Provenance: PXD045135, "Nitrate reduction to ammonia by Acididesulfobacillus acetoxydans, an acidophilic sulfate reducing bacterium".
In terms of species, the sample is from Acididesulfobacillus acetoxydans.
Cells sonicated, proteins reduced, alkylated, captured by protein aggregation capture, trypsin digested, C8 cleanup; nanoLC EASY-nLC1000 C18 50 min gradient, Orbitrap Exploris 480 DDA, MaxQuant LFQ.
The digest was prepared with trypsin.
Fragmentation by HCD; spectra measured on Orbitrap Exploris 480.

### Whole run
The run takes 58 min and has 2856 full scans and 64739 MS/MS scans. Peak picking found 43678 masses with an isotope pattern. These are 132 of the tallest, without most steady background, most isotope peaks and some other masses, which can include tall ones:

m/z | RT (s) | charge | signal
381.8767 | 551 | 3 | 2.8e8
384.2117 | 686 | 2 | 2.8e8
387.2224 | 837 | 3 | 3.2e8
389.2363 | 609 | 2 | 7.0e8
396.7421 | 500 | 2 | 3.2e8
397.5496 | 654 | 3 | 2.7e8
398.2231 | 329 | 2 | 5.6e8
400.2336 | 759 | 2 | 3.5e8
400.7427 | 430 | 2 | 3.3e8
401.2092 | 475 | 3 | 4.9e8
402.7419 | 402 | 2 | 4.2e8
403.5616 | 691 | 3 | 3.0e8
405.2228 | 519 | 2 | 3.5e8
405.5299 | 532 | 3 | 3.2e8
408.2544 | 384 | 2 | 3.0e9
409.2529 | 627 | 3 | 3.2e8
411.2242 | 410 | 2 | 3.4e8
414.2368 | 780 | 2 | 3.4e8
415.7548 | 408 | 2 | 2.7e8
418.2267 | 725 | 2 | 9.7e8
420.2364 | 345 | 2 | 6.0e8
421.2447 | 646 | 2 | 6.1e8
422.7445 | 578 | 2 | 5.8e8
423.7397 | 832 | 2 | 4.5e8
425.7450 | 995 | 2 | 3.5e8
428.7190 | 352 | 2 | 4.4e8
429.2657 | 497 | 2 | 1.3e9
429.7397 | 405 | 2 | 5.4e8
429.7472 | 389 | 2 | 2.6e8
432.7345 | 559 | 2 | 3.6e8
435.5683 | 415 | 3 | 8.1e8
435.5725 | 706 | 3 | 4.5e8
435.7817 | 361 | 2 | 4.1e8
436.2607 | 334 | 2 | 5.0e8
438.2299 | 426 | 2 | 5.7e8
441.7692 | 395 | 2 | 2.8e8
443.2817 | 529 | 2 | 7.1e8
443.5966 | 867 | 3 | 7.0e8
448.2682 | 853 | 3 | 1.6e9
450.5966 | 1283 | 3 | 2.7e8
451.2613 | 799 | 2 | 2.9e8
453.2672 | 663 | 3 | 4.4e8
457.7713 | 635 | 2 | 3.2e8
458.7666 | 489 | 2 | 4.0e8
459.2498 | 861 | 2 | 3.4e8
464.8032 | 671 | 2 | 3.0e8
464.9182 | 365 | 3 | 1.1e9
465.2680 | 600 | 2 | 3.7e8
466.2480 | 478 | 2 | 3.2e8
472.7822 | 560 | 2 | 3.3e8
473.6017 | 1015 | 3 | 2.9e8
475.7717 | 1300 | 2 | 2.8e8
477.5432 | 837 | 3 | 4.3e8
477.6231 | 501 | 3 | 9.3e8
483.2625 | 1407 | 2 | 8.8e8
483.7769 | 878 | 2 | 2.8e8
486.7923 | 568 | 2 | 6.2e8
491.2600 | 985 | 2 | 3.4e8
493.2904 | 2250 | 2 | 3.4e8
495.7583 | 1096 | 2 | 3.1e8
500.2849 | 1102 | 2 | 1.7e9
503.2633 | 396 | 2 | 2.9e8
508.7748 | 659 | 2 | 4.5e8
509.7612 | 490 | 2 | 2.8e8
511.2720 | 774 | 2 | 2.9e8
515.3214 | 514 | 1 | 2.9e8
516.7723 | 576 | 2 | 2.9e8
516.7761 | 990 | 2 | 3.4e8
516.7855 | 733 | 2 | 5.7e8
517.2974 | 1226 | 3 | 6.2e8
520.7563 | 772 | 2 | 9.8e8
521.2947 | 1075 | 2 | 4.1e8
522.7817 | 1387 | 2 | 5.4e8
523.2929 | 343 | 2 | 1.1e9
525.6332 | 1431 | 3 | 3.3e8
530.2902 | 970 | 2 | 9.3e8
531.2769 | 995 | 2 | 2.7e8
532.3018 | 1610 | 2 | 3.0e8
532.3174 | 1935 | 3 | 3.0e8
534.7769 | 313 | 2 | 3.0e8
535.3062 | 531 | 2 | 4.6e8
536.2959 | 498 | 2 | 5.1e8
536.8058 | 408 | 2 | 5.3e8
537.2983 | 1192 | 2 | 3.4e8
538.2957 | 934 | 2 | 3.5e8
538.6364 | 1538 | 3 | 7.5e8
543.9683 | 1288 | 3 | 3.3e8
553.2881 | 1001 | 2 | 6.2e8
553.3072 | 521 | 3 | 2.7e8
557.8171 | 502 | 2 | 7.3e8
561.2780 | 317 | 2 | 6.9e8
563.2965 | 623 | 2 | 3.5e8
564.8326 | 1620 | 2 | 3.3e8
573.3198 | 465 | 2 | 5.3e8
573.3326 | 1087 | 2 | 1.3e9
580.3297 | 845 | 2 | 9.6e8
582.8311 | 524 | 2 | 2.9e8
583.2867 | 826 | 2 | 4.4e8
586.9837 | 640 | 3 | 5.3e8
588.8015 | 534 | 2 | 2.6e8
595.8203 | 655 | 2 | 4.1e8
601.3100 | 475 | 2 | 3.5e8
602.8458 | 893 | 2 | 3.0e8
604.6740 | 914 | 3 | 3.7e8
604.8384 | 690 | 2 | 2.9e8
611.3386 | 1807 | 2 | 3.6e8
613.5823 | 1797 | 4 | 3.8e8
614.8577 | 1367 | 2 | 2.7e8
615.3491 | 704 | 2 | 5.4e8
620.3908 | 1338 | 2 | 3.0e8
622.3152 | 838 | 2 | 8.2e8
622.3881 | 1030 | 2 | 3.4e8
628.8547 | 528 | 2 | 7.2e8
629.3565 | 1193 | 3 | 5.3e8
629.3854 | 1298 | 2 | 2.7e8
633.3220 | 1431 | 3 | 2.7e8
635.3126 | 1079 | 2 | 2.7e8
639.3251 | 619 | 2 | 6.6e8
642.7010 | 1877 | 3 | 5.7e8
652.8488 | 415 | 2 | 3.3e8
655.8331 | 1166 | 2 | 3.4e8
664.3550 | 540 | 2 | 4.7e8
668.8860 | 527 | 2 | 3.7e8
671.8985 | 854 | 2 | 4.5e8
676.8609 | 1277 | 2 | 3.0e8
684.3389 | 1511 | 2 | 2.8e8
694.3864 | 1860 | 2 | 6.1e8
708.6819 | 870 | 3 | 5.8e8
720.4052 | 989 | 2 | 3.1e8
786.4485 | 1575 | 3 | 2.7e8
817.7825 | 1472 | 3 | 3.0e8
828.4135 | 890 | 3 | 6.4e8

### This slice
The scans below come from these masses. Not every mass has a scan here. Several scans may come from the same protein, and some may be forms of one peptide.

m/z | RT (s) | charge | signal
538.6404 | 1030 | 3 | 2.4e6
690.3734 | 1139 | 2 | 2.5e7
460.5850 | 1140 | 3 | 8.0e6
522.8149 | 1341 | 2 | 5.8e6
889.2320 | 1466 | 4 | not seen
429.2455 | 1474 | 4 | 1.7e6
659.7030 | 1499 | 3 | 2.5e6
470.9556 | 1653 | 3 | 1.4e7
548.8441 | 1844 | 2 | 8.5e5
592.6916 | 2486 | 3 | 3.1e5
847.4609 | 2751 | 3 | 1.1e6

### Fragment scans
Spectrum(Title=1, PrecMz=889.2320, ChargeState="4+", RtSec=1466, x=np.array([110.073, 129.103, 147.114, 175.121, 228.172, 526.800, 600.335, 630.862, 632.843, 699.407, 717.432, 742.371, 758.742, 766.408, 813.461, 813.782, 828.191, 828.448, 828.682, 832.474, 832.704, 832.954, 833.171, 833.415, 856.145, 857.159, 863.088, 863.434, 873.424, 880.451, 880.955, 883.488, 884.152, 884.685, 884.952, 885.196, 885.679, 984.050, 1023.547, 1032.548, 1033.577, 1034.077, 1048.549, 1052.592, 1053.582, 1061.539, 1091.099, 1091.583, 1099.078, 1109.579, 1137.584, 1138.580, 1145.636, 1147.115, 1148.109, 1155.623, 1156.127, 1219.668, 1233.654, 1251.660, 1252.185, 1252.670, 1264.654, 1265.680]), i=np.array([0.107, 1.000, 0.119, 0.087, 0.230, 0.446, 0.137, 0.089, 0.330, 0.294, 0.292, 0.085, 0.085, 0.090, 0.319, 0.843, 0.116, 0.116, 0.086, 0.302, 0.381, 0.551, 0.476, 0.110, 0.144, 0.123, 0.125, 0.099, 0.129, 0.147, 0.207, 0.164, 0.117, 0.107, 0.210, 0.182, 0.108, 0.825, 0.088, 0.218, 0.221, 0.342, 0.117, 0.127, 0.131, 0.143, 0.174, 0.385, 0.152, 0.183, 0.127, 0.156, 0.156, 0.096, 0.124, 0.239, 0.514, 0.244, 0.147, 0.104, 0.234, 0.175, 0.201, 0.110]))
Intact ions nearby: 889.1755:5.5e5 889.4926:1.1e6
Explained peaks: 147.11 (y1 +K), 717.43 (y6), 1052.59 (y9 +PTH), 526.80 (y9^2), 1264.65 (y11 +PD), 632.84 (y11^2), 1148.11 (y22^2), 1109.58 (y32^3), 228.17 (b2 +KV), 1145.64 (b23^2), 1251.66 (b25^2 +PD), 129.10 (y1-H2O), 110.07 (immonium H)
Proposed peptides: {"KVPDKTGYTVGIVTEGKTGLSSAPDPTHPFVVQK": "possible"}

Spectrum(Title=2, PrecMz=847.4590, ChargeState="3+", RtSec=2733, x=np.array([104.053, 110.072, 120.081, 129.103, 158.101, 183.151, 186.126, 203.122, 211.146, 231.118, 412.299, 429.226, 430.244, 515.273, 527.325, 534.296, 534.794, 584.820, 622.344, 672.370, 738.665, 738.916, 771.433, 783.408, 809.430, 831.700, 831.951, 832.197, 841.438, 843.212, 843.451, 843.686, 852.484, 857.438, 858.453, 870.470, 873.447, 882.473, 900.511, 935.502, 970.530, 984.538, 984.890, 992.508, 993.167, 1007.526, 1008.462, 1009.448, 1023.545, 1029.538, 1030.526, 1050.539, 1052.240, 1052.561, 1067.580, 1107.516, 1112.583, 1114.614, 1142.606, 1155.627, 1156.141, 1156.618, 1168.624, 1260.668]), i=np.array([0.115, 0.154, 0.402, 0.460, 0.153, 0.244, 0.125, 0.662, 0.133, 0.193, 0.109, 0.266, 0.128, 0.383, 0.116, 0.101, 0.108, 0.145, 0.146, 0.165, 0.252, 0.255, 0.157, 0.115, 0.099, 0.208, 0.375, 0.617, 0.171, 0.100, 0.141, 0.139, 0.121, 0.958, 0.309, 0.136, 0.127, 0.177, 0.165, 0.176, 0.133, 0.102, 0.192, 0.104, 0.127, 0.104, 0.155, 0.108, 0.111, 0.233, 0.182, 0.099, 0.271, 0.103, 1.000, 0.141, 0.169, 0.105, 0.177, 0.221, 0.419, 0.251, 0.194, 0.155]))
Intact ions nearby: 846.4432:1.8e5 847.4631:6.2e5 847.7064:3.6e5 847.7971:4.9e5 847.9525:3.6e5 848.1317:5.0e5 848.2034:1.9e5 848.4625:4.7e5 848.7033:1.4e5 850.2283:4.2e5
Explained peaks: 857.44 (y8), 429.23 (y8^2), 970.53 (y9 +L), 1067.58 (y10 +P), 534.30 (y10^2), 1168.62 (y11 +T), 584.82 (y11^2), 1155.63 (y21^2), 231.12 (b2 +MV), 870.47 (b8), 1112.58 (b10 +LE), 129.10 (y1-H2O), 1050.54 (y10-NH3), 882.47 (b16-NH3^2), 203.12 (a2), 104.05 (immonium M), 120.08 (immonium F), 534.79 (y10^2 M+1)
Proposed peptides: {"MVPDVRTALEFLTPLPDEALGQK": "probable"}

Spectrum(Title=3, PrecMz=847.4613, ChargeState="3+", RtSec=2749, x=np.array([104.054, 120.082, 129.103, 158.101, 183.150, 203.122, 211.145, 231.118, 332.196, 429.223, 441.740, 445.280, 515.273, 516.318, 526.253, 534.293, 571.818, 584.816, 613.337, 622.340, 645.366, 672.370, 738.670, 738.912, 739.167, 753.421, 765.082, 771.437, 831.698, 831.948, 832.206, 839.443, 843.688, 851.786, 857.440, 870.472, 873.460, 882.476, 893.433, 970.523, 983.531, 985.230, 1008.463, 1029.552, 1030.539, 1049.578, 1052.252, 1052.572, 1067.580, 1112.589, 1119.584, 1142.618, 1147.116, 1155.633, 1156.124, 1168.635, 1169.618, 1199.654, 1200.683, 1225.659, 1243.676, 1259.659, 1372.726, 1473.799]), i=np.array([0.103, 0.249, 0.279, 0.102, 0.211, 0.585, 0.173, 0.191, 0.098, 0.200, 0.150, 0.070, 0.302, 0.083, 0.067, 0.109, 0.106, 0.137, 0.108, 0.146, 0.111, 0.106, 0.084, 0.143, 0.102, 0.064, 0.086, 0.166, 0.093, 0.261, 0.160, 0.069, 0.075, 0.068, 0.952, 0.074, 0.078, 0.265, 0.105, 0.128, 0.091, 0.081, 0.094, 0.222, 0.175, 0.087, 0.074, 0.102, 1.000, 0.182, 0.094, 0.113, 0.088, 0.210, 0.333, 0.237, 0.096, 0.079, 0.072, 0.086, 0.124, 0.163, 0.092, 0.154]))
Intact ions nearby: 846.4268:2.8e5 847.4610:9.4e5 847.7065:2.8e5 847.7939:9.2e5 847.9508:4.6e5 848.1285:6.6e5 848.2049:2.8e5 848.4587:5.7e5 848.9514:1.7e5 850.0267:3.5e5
The same precursor as scan 2 and at about the same time. Shared peaks include that scan's y8, y8^2, y9, y10, y10^2, y11, y11^2 and y21^2.
Explained peaks: 332.20 (y3 +GQK), 445.28 (y4 +L), 516.32 (y5 +A), 645.37 (y6 +E), 857.44 (y8 +PD), 429.22 (y8^2), 970.52 (y9 +L), 1067.58 (y10 +P), 534.29 (y10^2), 1168.64 (y11 +T), 584.82 (y11^2), 1049.58 (y19^2), 1155.63 (y21^2 +PD), 231.12 (b2 +MV), 870.47 (b8), 983.53 (b9 +L), 1112.59 (b10 +E), 1259.66 (b11 +F), 1372.73 (b12 +L), 1473.80 (b13 +T), 129.10 (y1-H2O), 839.44 (y8-H2O), 1147.12 (y21-NH3^2), 882.48 (b16-NH3^2), 203.12 (a2), 183.15 (int PL-CO), 211.15 (int PL), 526.25 (int PDEAL), 104.05 (immonium M), 120.08 (immonium F), 1156.12 (y21^2 M+1)
Proposed peptides: {"MVPDVRTALEFLTPLPDEALGQK": "confident"}

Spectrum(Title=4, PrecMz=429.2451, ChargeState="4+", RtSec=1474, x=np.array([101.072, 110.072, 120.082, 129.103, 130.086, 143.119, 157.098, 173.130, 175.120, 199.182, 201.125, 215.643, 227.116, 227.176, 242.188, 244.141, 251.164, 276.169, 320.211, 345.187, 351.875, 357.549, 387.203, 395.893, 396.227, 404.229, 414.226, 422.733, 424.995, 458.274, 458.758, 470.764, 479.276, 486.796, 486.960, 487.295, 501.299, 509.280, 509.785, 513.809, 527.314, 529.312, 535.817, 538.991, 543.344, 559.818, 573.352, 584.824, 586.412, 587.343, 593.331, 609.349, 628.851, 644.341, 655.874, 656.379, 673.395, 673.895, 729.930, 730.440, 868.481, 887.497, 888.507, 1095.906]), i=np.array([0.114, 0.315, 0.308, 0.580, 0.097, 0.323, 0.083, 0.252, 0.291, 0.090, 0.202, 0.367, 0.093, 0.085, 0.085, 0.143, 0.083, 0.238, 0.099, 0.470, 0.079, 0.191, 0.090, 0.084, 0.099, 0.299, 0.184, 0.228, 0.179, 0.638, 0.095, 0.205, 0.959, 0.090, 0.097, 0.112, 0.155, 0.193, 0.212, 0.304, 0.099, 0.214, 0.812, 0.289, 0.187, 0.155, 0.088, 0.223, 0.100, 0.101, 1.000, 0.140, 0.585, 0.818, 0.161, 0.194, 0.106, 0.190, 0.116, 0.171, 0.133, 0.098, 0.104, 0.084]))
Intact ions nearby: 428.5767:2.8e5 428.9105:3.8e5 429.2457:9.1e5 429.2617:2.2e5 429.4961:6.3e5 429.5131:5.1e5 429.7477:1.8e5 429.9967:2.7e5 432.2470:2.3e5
Explained peaks: 175.12 (y1 +R), 276.17 (y2 +T), 404.23 (y3 +Q), 422.73 (y6^2 +RFH), 479.28 (y7^2 +I), 535.82 (y8^2 +L), 357.55 (y8^3), 593.33 (y9^2 +D), 395.89 (y9^3), 628.85 (y10^2 +A), 244.14 (b2 +SR), 345.19 (b3 +T), 458.27 (b4 +L), 529.31 (b5 +A), 644.34 (b6 +D), 513.81 (b9^2 +LIR), 587.34 (b10^2 +F), 655.87 (b11^2 +H), 387.20 (y3-NH3), 470.76 (y7-NH3^2), 584.82 (y9-NH3^2), 227.12 (b2-NH3), 199.18 (int LI-CO), 227.18 (int LI), 101.07 (immonium Q), 110.07 (immonium H), 120.08 (immonium F), 396.23 (y9^3 M+1), 656.38 (b11^2 M+1)
Proposed peptides: {"SRTLADLIRFHQTR": "confident"}

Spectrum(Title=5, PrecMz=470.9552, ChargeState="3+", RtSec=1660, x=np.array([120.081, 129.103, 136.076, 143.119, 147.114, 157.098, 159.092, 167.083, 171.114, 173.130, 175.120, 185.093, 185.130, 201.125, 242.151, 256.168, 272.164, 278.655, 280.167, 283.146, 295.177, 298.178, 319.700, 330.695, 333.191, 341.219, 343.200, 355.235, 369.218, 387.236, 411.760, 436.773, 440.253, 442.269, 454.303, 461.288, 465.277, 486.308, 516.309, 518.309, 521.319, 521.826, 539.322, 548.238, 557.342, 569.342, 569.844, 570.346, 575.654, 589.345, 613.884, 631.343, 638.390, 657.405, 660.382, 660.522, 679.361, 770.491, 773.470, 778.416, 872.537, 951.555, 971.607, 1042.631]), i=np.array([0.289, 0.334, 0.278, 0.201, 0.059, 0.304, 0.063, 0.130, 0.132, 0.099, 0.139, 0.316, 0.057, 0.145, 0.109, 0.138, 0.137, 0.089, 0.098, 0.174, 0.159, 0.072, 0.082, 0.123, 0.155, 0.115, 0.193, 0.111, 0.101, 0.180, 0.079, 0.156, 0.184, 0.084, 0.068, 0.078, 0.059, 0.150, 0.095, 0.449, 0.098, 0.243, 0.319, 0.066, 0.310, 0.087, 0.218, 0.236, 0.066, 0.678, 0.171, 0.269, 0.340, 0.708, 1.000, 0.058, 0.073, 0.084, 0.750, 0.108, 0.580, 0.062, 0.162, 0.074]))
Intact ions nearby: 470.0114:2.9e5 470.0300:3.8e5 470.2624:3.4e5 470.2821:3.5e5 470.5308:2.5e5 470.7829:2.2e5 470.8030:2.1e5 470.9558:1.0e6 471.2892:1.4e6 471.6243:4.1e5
Explained peaks: 175.12 (y1 +R), 333.19 (y3 +GT), 461.29 (y4 +K), 518.31 (y5 +G), 589.35 (y6 +A), 295.18 (y6^2), 660.38 (y7 +A), 330.70 (y7^2), 773.47 (y8 +L), 387.24 (y8^2), 872.54 (y9 +V), 436.77 (y9^2), 971.61 (y10 +V), 486.31 (y10^2), 1042.63 (y11 +A), 521.83 (y11^2), 557.34 (y12^2 +A), 613.88 (y13^2 +L), 657.41 (y14^2 +S), 185.09 (b2 +PS), 298.18 (b3 +L), 369.22 (b4 +A), 440.25 (b5 +A), 539.32 (b6 +V), 638.39 (b7 +V), 167.08 (b2-H2O), 280.17 (b3-H2O), 157.10 (a2), 341.22 (a4), 465.28 (p-NH3^3), 143.12 (int AV-CO), 171.11 (int AV), 173.13 (int SL-CO), 185.13 (int LA), 201.13 (int SL), 242.15 (int AAV), 256.17 (int LAA), 272.16 (int SLA), 343.20 (int SLAA), 355.24 (int LAAV)
Proposed peptides: {"PSLAAVVLAAGKGTR": "confident"}

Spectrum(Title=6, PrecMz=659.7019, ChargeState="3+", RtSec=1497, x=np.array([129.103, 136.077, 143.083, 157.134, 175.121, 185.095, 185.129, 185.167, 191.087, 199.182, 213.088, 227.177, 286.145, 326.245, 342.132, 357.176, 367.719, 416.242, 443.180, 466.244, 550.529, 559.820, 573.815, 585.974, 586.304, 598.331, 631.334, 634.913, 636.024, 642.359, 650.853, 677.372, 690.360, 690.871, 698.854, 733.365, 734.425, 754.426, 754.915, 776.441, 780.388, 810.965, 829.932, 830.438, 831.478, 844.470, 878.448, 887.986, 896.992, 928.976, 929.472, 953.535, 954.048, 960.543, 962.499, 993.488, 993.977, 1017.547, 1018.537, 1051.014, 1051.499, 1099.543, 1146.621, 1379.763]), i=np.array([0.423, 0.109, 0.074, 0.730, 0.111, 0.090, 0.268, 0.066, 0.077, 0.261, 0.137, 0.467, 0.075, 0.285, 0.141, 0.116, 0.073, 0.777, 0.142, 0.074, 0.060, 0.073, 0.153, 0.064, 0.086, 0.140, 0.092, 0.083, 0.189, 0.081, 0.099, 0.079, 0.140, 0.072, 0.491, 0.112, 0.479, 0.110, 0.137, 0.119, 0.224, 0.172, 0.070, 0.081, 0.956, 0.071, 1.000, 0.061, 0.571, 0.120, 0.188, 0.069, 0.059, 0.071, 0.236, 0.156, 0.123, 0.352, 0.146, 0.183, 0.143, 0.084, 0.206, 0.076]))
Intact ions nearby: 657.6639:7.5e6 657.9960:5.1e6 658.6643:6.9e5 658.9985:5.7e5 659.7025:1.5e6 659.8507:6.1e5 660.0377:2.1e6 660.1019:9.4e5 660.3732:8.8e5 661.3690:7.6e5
Explained peaks: 734.43 (y6), 367.72 (y6^2), 831.48 (y7 +P), 416.24 (y7^2), 1017.55 (y9 +GE), 1379.76 (y12 +SFK), 690.36 (y12^2), 754.43 (y13^2 +K), 810.97 (y14^2 +I), 896.99 (y16^2 +GD), 598.33 (y16^3), 953.54 (y17^2 +L), 636.02 (y17^3), 185.13 (b2 +AL), 357.18 (b4 +GD), 960.54 (b9), 1146.62 (b11 +GE), 573.82 (b11^2), 887.99 (y16-H2O^2), 157.13 (a2), 136.08 (immonium Y)
Proposed peptides: {"ALGDIKSFKGEPPVRYLS": "probable"}

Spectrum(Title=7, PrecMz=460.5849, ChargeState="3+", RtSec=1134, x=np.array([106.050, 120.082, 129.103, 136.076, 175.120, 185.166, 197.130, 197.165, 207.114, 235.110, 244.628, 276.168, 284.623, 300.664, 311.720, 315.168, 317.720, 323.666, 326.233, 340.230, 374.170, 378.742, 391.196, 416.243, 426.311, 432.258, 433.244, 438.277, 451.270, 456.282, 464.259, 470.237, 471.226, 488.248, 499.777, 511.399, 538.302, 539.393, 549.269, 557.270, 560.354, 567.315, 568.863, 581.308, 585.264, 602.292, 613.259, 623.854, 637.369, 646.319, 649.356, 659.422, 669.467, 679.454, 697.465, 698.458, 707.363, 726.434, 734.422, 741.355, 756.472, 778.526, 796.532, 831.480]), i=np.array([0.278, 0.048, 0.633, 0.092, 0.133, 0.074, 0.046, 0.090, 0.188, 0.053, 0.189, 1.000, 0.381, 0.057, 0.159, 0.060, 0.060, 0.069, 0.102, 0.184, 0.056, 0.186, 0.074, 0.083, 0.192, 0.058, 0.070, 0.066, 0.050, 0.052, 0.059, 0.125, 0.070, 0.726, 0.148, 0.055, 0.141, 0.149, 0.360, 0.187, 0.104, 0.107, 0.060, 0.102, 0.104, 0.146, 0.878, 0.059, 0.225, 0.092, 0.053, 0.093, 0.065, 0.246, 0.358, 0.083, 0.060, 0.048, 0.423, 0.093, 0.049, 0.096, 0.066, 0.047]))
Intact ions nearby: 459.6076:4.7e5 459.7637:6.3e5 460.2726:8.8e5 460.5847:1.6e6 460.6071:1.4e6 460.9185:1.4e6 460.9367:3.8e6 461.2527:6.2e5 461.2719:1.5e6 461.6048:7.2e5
Relative to scan 6, this peptide measures about 597.35 Da lighter. The peaks in common include scan 6's y6, y7 and y7^2. Shifted by that mass: scan 6's b11 to 549.27 (b5 here).
Explained peaks: 106.05 (y1 +S), 538.30 (y4 +RYL), 637.37 (y5 +V), 734.42 (y6 +P), 831.48 (y7 +P), 416.24 (y7^2), 235.11 (b2 +SF), 549.27 (b5 +KGE), 646.32 (b6 +P), 323.67 (b6^2), 499.78 (b9^2 +PVR), 581.31 (b10^2 +Y), 207.11 (a2), 315.17 (int KGE), 726.43 (int PPVRYL), 120.08 (immonium F), 136.08 (immonium Y)
Proposed peptides: {"SFKGEPPVRYLS": "confident"}

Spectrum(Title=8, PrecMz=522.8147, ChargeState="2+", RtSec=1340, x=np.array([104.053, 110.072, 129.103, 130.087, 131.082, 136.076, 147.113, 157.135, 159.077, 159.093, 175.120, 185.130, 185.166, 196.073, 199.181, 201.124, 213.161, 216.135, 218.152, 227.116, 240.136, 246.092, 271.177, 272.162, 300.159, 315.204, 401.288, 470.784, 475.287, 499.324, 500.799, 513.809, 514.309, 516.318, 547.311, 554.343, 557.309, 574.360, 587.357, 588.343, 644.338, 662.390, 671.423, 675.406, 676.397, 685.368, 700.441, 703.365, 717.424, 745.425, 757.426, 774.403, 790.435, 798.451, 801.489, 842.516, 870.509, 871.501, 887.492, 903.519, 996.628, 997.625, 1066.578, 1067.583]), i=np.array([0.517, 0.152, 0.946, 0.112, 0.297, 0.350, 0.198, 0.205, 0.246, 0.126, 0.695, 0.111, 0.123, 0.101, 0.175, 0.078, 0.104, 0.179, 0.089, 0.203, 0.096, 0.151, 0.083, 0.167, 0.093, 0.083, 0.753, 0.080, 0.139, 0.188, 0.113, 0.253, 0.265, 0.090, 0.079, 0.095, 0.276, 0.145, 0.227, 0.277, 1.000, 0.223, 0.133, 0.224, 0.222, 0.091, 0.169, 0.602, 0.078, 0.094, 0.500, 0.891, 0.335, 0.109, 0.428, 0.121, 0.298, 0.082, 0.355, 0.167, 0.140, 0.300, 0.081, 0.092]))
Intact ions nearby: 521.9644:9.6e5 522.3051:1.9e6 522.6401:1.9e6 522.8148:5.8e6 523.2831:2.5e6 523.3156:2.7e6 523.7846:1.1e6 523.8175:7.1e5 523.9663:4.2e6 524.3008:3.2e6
Explained peaks: 175.12 (y1 +R), 401.29 (y3 +LI), 516.32 (y4 +D), 587.36 (y5 +A), 700.44 (y6 +L), 801.49 (y7 +T), 644.34 (b6), 757.43 (b7 +L), 870.51 (b8 +I), 271.18 (y2-NH3), 470.78 (y8-NH3^2), 227.12 (b2-NH3), 842.52 (a8), 513.81 (p-H2O^2), 514.31 (p-NH3^2), 300.16 (int LAD)
Proposed peptides: {"SRTLADLIR": "confident"}

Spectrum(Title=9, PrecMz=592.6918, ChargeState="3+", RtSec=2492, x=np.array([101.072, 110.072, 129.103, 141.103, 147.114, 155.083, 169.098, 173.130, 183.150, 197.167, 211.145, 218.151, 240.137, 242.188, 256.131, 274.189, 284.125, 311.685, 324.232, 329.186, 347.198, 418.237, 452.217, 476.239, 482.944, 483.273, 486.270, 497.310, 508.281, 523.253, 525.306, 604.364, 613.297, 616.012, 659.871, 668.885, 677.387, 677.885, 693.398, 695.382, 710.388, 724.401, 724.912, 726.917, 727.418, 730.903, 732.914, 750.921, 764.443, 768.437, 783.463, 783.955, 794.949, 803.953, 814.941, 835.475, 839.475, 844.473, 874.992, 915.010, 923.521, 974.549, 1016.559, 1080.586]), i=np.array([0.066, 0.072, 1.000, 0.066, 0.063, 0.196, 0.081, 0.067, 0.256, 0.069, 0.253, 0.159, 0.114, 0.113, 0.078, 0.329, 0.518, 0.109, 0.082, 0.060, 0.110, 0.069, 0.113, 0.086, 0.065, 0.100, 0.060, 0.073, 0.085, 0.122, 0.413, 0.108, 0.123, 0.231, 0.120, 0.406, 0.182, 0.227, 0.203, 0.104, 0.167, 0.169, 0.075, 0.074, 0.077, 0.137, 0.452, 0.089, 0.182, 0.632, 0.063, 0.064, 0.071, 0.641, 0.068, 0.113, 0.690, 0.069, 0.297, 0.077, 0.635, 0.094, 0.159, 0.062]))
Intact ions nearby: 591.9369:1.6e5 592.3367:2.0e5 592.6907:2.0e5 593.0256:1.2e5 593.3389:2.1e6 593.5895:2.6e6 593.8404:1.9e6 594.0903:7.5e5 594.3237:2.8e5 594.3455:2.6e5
Explained peaks: 274.19 (y2 +VR), 486.27 (y4 +PD), 844.47 (y7 +KMV), 677.39 (y12^2), 726.92 (y13^2 +V), 783.46 (y14^2 +I), 211.15 (b2 +PL), 324.23 (b3 +I), 183.15 (a2), 677.89 (y12^2 M+1), 727.42 (y13^2 M+1)
Proposed peptides: {"PLIVPIGLEKMVPDVR": "possible"}

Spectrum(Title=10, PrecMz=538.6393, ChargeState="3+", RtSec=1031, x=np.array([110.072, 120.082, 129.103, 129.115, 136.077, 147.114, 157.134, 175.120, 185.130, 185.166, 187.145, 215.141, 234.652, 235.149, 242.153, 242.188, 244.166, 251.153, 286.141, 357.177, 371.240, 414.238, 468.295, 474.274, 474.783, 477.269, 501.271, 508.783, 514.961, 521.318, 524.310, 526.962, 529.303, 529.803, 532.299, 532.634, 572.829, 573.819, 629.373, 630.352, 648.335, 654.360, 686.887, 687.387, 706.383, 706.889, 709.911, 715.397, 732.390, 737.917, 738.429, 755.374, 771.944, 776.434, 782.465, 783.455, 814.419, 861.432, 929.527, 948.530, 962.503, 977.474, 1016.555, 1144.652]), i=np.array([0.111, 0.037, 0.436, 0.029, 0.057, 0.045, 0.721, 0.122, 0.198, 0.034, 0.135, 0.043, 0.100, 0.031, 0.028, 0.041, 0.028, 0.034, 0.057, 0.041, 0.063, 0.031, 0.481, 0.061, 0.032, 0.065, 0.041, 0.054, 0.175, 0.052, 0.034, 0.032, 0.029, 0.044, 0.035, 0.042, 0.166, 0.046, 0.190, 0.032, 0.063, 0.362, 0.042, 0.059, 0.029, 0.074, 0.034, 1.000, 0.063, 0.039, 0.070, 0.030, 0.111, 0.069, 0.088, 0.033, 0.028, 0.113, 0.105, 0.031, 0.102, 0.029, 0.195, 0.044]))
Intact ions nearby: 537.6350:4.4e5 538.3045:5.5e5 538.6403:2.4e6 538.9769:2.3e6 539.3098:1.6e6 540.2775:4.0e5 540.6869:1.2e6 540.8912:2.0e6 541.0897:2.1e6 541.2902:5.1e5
Compared with scan 6, the neutral mass is about 363.19 Da lighter. Recurring here: scan 6's b2, b4 and b11^2. Moved by the same mass, divided by the ion's charge: scan 6's y6 to 371.24 (y3 here), y7 to 468.30 (y4 here), y7^2 to 234.65 (y4^2 here), y9 to 654.36 (y6 here), y12 to 1016.56 (y9 here).
Explained peaks: 175.12 (y1 +R), 371.24 (y3 +PV), 468.30 (y4 +P), 234.65 (y4^2), 654.36 (y6 +GE), 782.47 (y7 +K), 929.53 (y8 +F), 1016.56 (y9 +S), 508.78 (y9^2), 1144.65 (y10 +K), 572.83 (y10^2), 629.37 (y11^2 +I), 686.89 (y12^2 +D), 715.40 (y13^2 +G), 477.27 (y13^3), 771.94 (y14^2 +L), 514.96 (y14^3), 185.13 (b2 +AL), 242.15 (b3 +G), 357.18 (b4 +D), 573.82 (b11^2), 706.89 (y13-NH3^2), 157.13 (a2), 532.63 (p-H2O^3), 242.19 (int IK), 286.14 (int LGD), 414.24 (int GDIK), 120.08 (immonium F), 129.12 (immonium R), 687.39 (y12^2 M+1)
Proposed peptides: {"ALGDIKSFKGEPPVR": "confident"}

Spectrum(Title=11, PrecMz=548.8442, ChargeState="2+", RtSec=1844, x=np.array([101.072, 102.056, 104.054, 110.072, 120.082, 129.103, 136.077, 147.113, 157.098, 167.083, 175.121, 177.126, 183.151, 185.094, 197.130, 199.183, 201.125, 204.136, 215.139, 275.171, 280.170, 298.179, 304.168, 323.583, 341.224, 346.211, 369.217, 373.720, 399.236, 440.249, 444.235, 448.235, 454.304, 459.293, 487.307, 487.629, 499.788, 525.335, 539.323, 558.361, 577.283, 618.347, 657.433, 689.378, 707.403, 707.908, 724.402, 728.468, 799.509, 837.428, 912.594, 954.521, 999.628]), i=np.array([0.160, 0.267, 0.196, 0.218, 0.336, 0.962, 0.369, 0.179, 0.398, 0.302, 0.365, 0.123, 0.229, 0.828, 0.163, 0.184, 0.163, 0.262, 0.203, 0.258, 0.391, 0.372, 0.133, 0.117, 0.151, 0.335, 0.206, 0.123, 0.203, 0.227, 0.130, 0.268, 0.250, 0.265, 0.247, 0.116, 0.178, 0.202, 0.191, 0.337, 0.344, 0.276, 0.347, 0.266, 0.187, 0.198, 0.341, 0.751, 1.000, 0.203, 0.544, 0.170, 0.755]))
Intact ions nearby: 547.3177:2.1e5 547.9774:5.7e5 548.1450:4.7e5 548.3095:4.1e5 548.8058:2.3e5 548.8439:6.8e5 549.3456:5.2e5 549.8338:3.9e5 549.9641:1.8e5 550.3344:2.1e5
Against scan 5, this peptide measures about 314.17 Da lighter. Shared peaks include that scan's b2, b3, b4, b5 and b6. Shifted by that mass: that scan's y4 to 147.11 (y1 here), y5 to 204.14 (y2 here), y6 to 275.17 (y3 here), y7 to 346.21 (y4 here), y8 to 459.29 (y5 here).
Explained peaks: 147.11 (y1 +K), 204.14 (y2 +G), 275.17 (y3 +A), 346.21 (y4 +A), 459.29 (y5 +L), 558.36 (y6 +V), 657.43 (y7 +V), 728.47 (y8 +A), 799.51 (y9 +A), 912.59 (y10 +L), 999.63 (y11 +S), 185.09 (b2 +PS), 298.18 (b3 +L), 369.22 (b4 +A), 440.25 (b5 +A), 539.32 (b6 +V), 129.10 (y1-H2O), 167.08 (b2-H2O), 280.17 (b3-H2O), 157.10 (a2), 201.13 (int SL)
Proposed peptides: {"PSLAAVVLAAGK": "confident"}

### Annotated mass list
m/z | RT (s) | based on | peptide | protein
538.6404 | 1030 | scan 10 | ALGDIKSFKGEPPVR | Uncharacterized protein (A0A8S0WPB7)
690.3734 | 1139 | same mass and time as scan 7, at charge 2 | SFKGEPPVRYLS | Uncharacterized protein (A0A8S0WPB7)
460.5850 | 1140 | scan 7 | SFKGEPPVRYLS | Uncharacterized protein (A0A8S0WPB7)
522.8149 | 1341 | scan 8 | SRTLADLIR | glmU
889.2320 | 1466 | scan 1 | KVPDKTGYTVGIVTEGKTGLSSAPDPTHPFVVQK (uncertain) | Uncharacterized protein (A0A8S0WPB7), if the peptide is right
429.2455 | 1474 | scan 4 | SRTLADLIRFHQTR | glmU
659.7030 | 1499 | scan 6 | ALGDIKSFKGEPPVRYLS | Uncharacterized protein (A0A8S0WPB7)
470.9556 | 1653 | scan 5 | PSLAAVVLAAGKGTR | glmU
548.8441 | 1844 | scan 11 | PSLAAVVLAAGK | glmU
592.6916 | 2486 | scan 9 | PLIVPIGLEKMVPDVR (uncertain) | Uncharacterized protein (A0A8S0WPB7), if the peptide is right
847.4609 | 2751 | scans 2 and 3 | MVPDVRTALEFLTPLPDEALGQK | Uncharacterized protein (A0A8S0WPB7)

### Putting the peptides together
- Scans 2, 3, 6, 7 and 10: 4 peptides of Uncharacterized protein (DEACI_2483, A0A8S0WPB7). These scans cover residues 156-178 and 233-250 of its 250 residues. Scans 1 and 9 may belong here too.
- Scans 4, 5, 8 and 11: 4 peptides of Bifunctional protein GlmU (glmU, A0A8S0WVV4). These scans cover residues 2-16 and 108-121 of its 453 residues.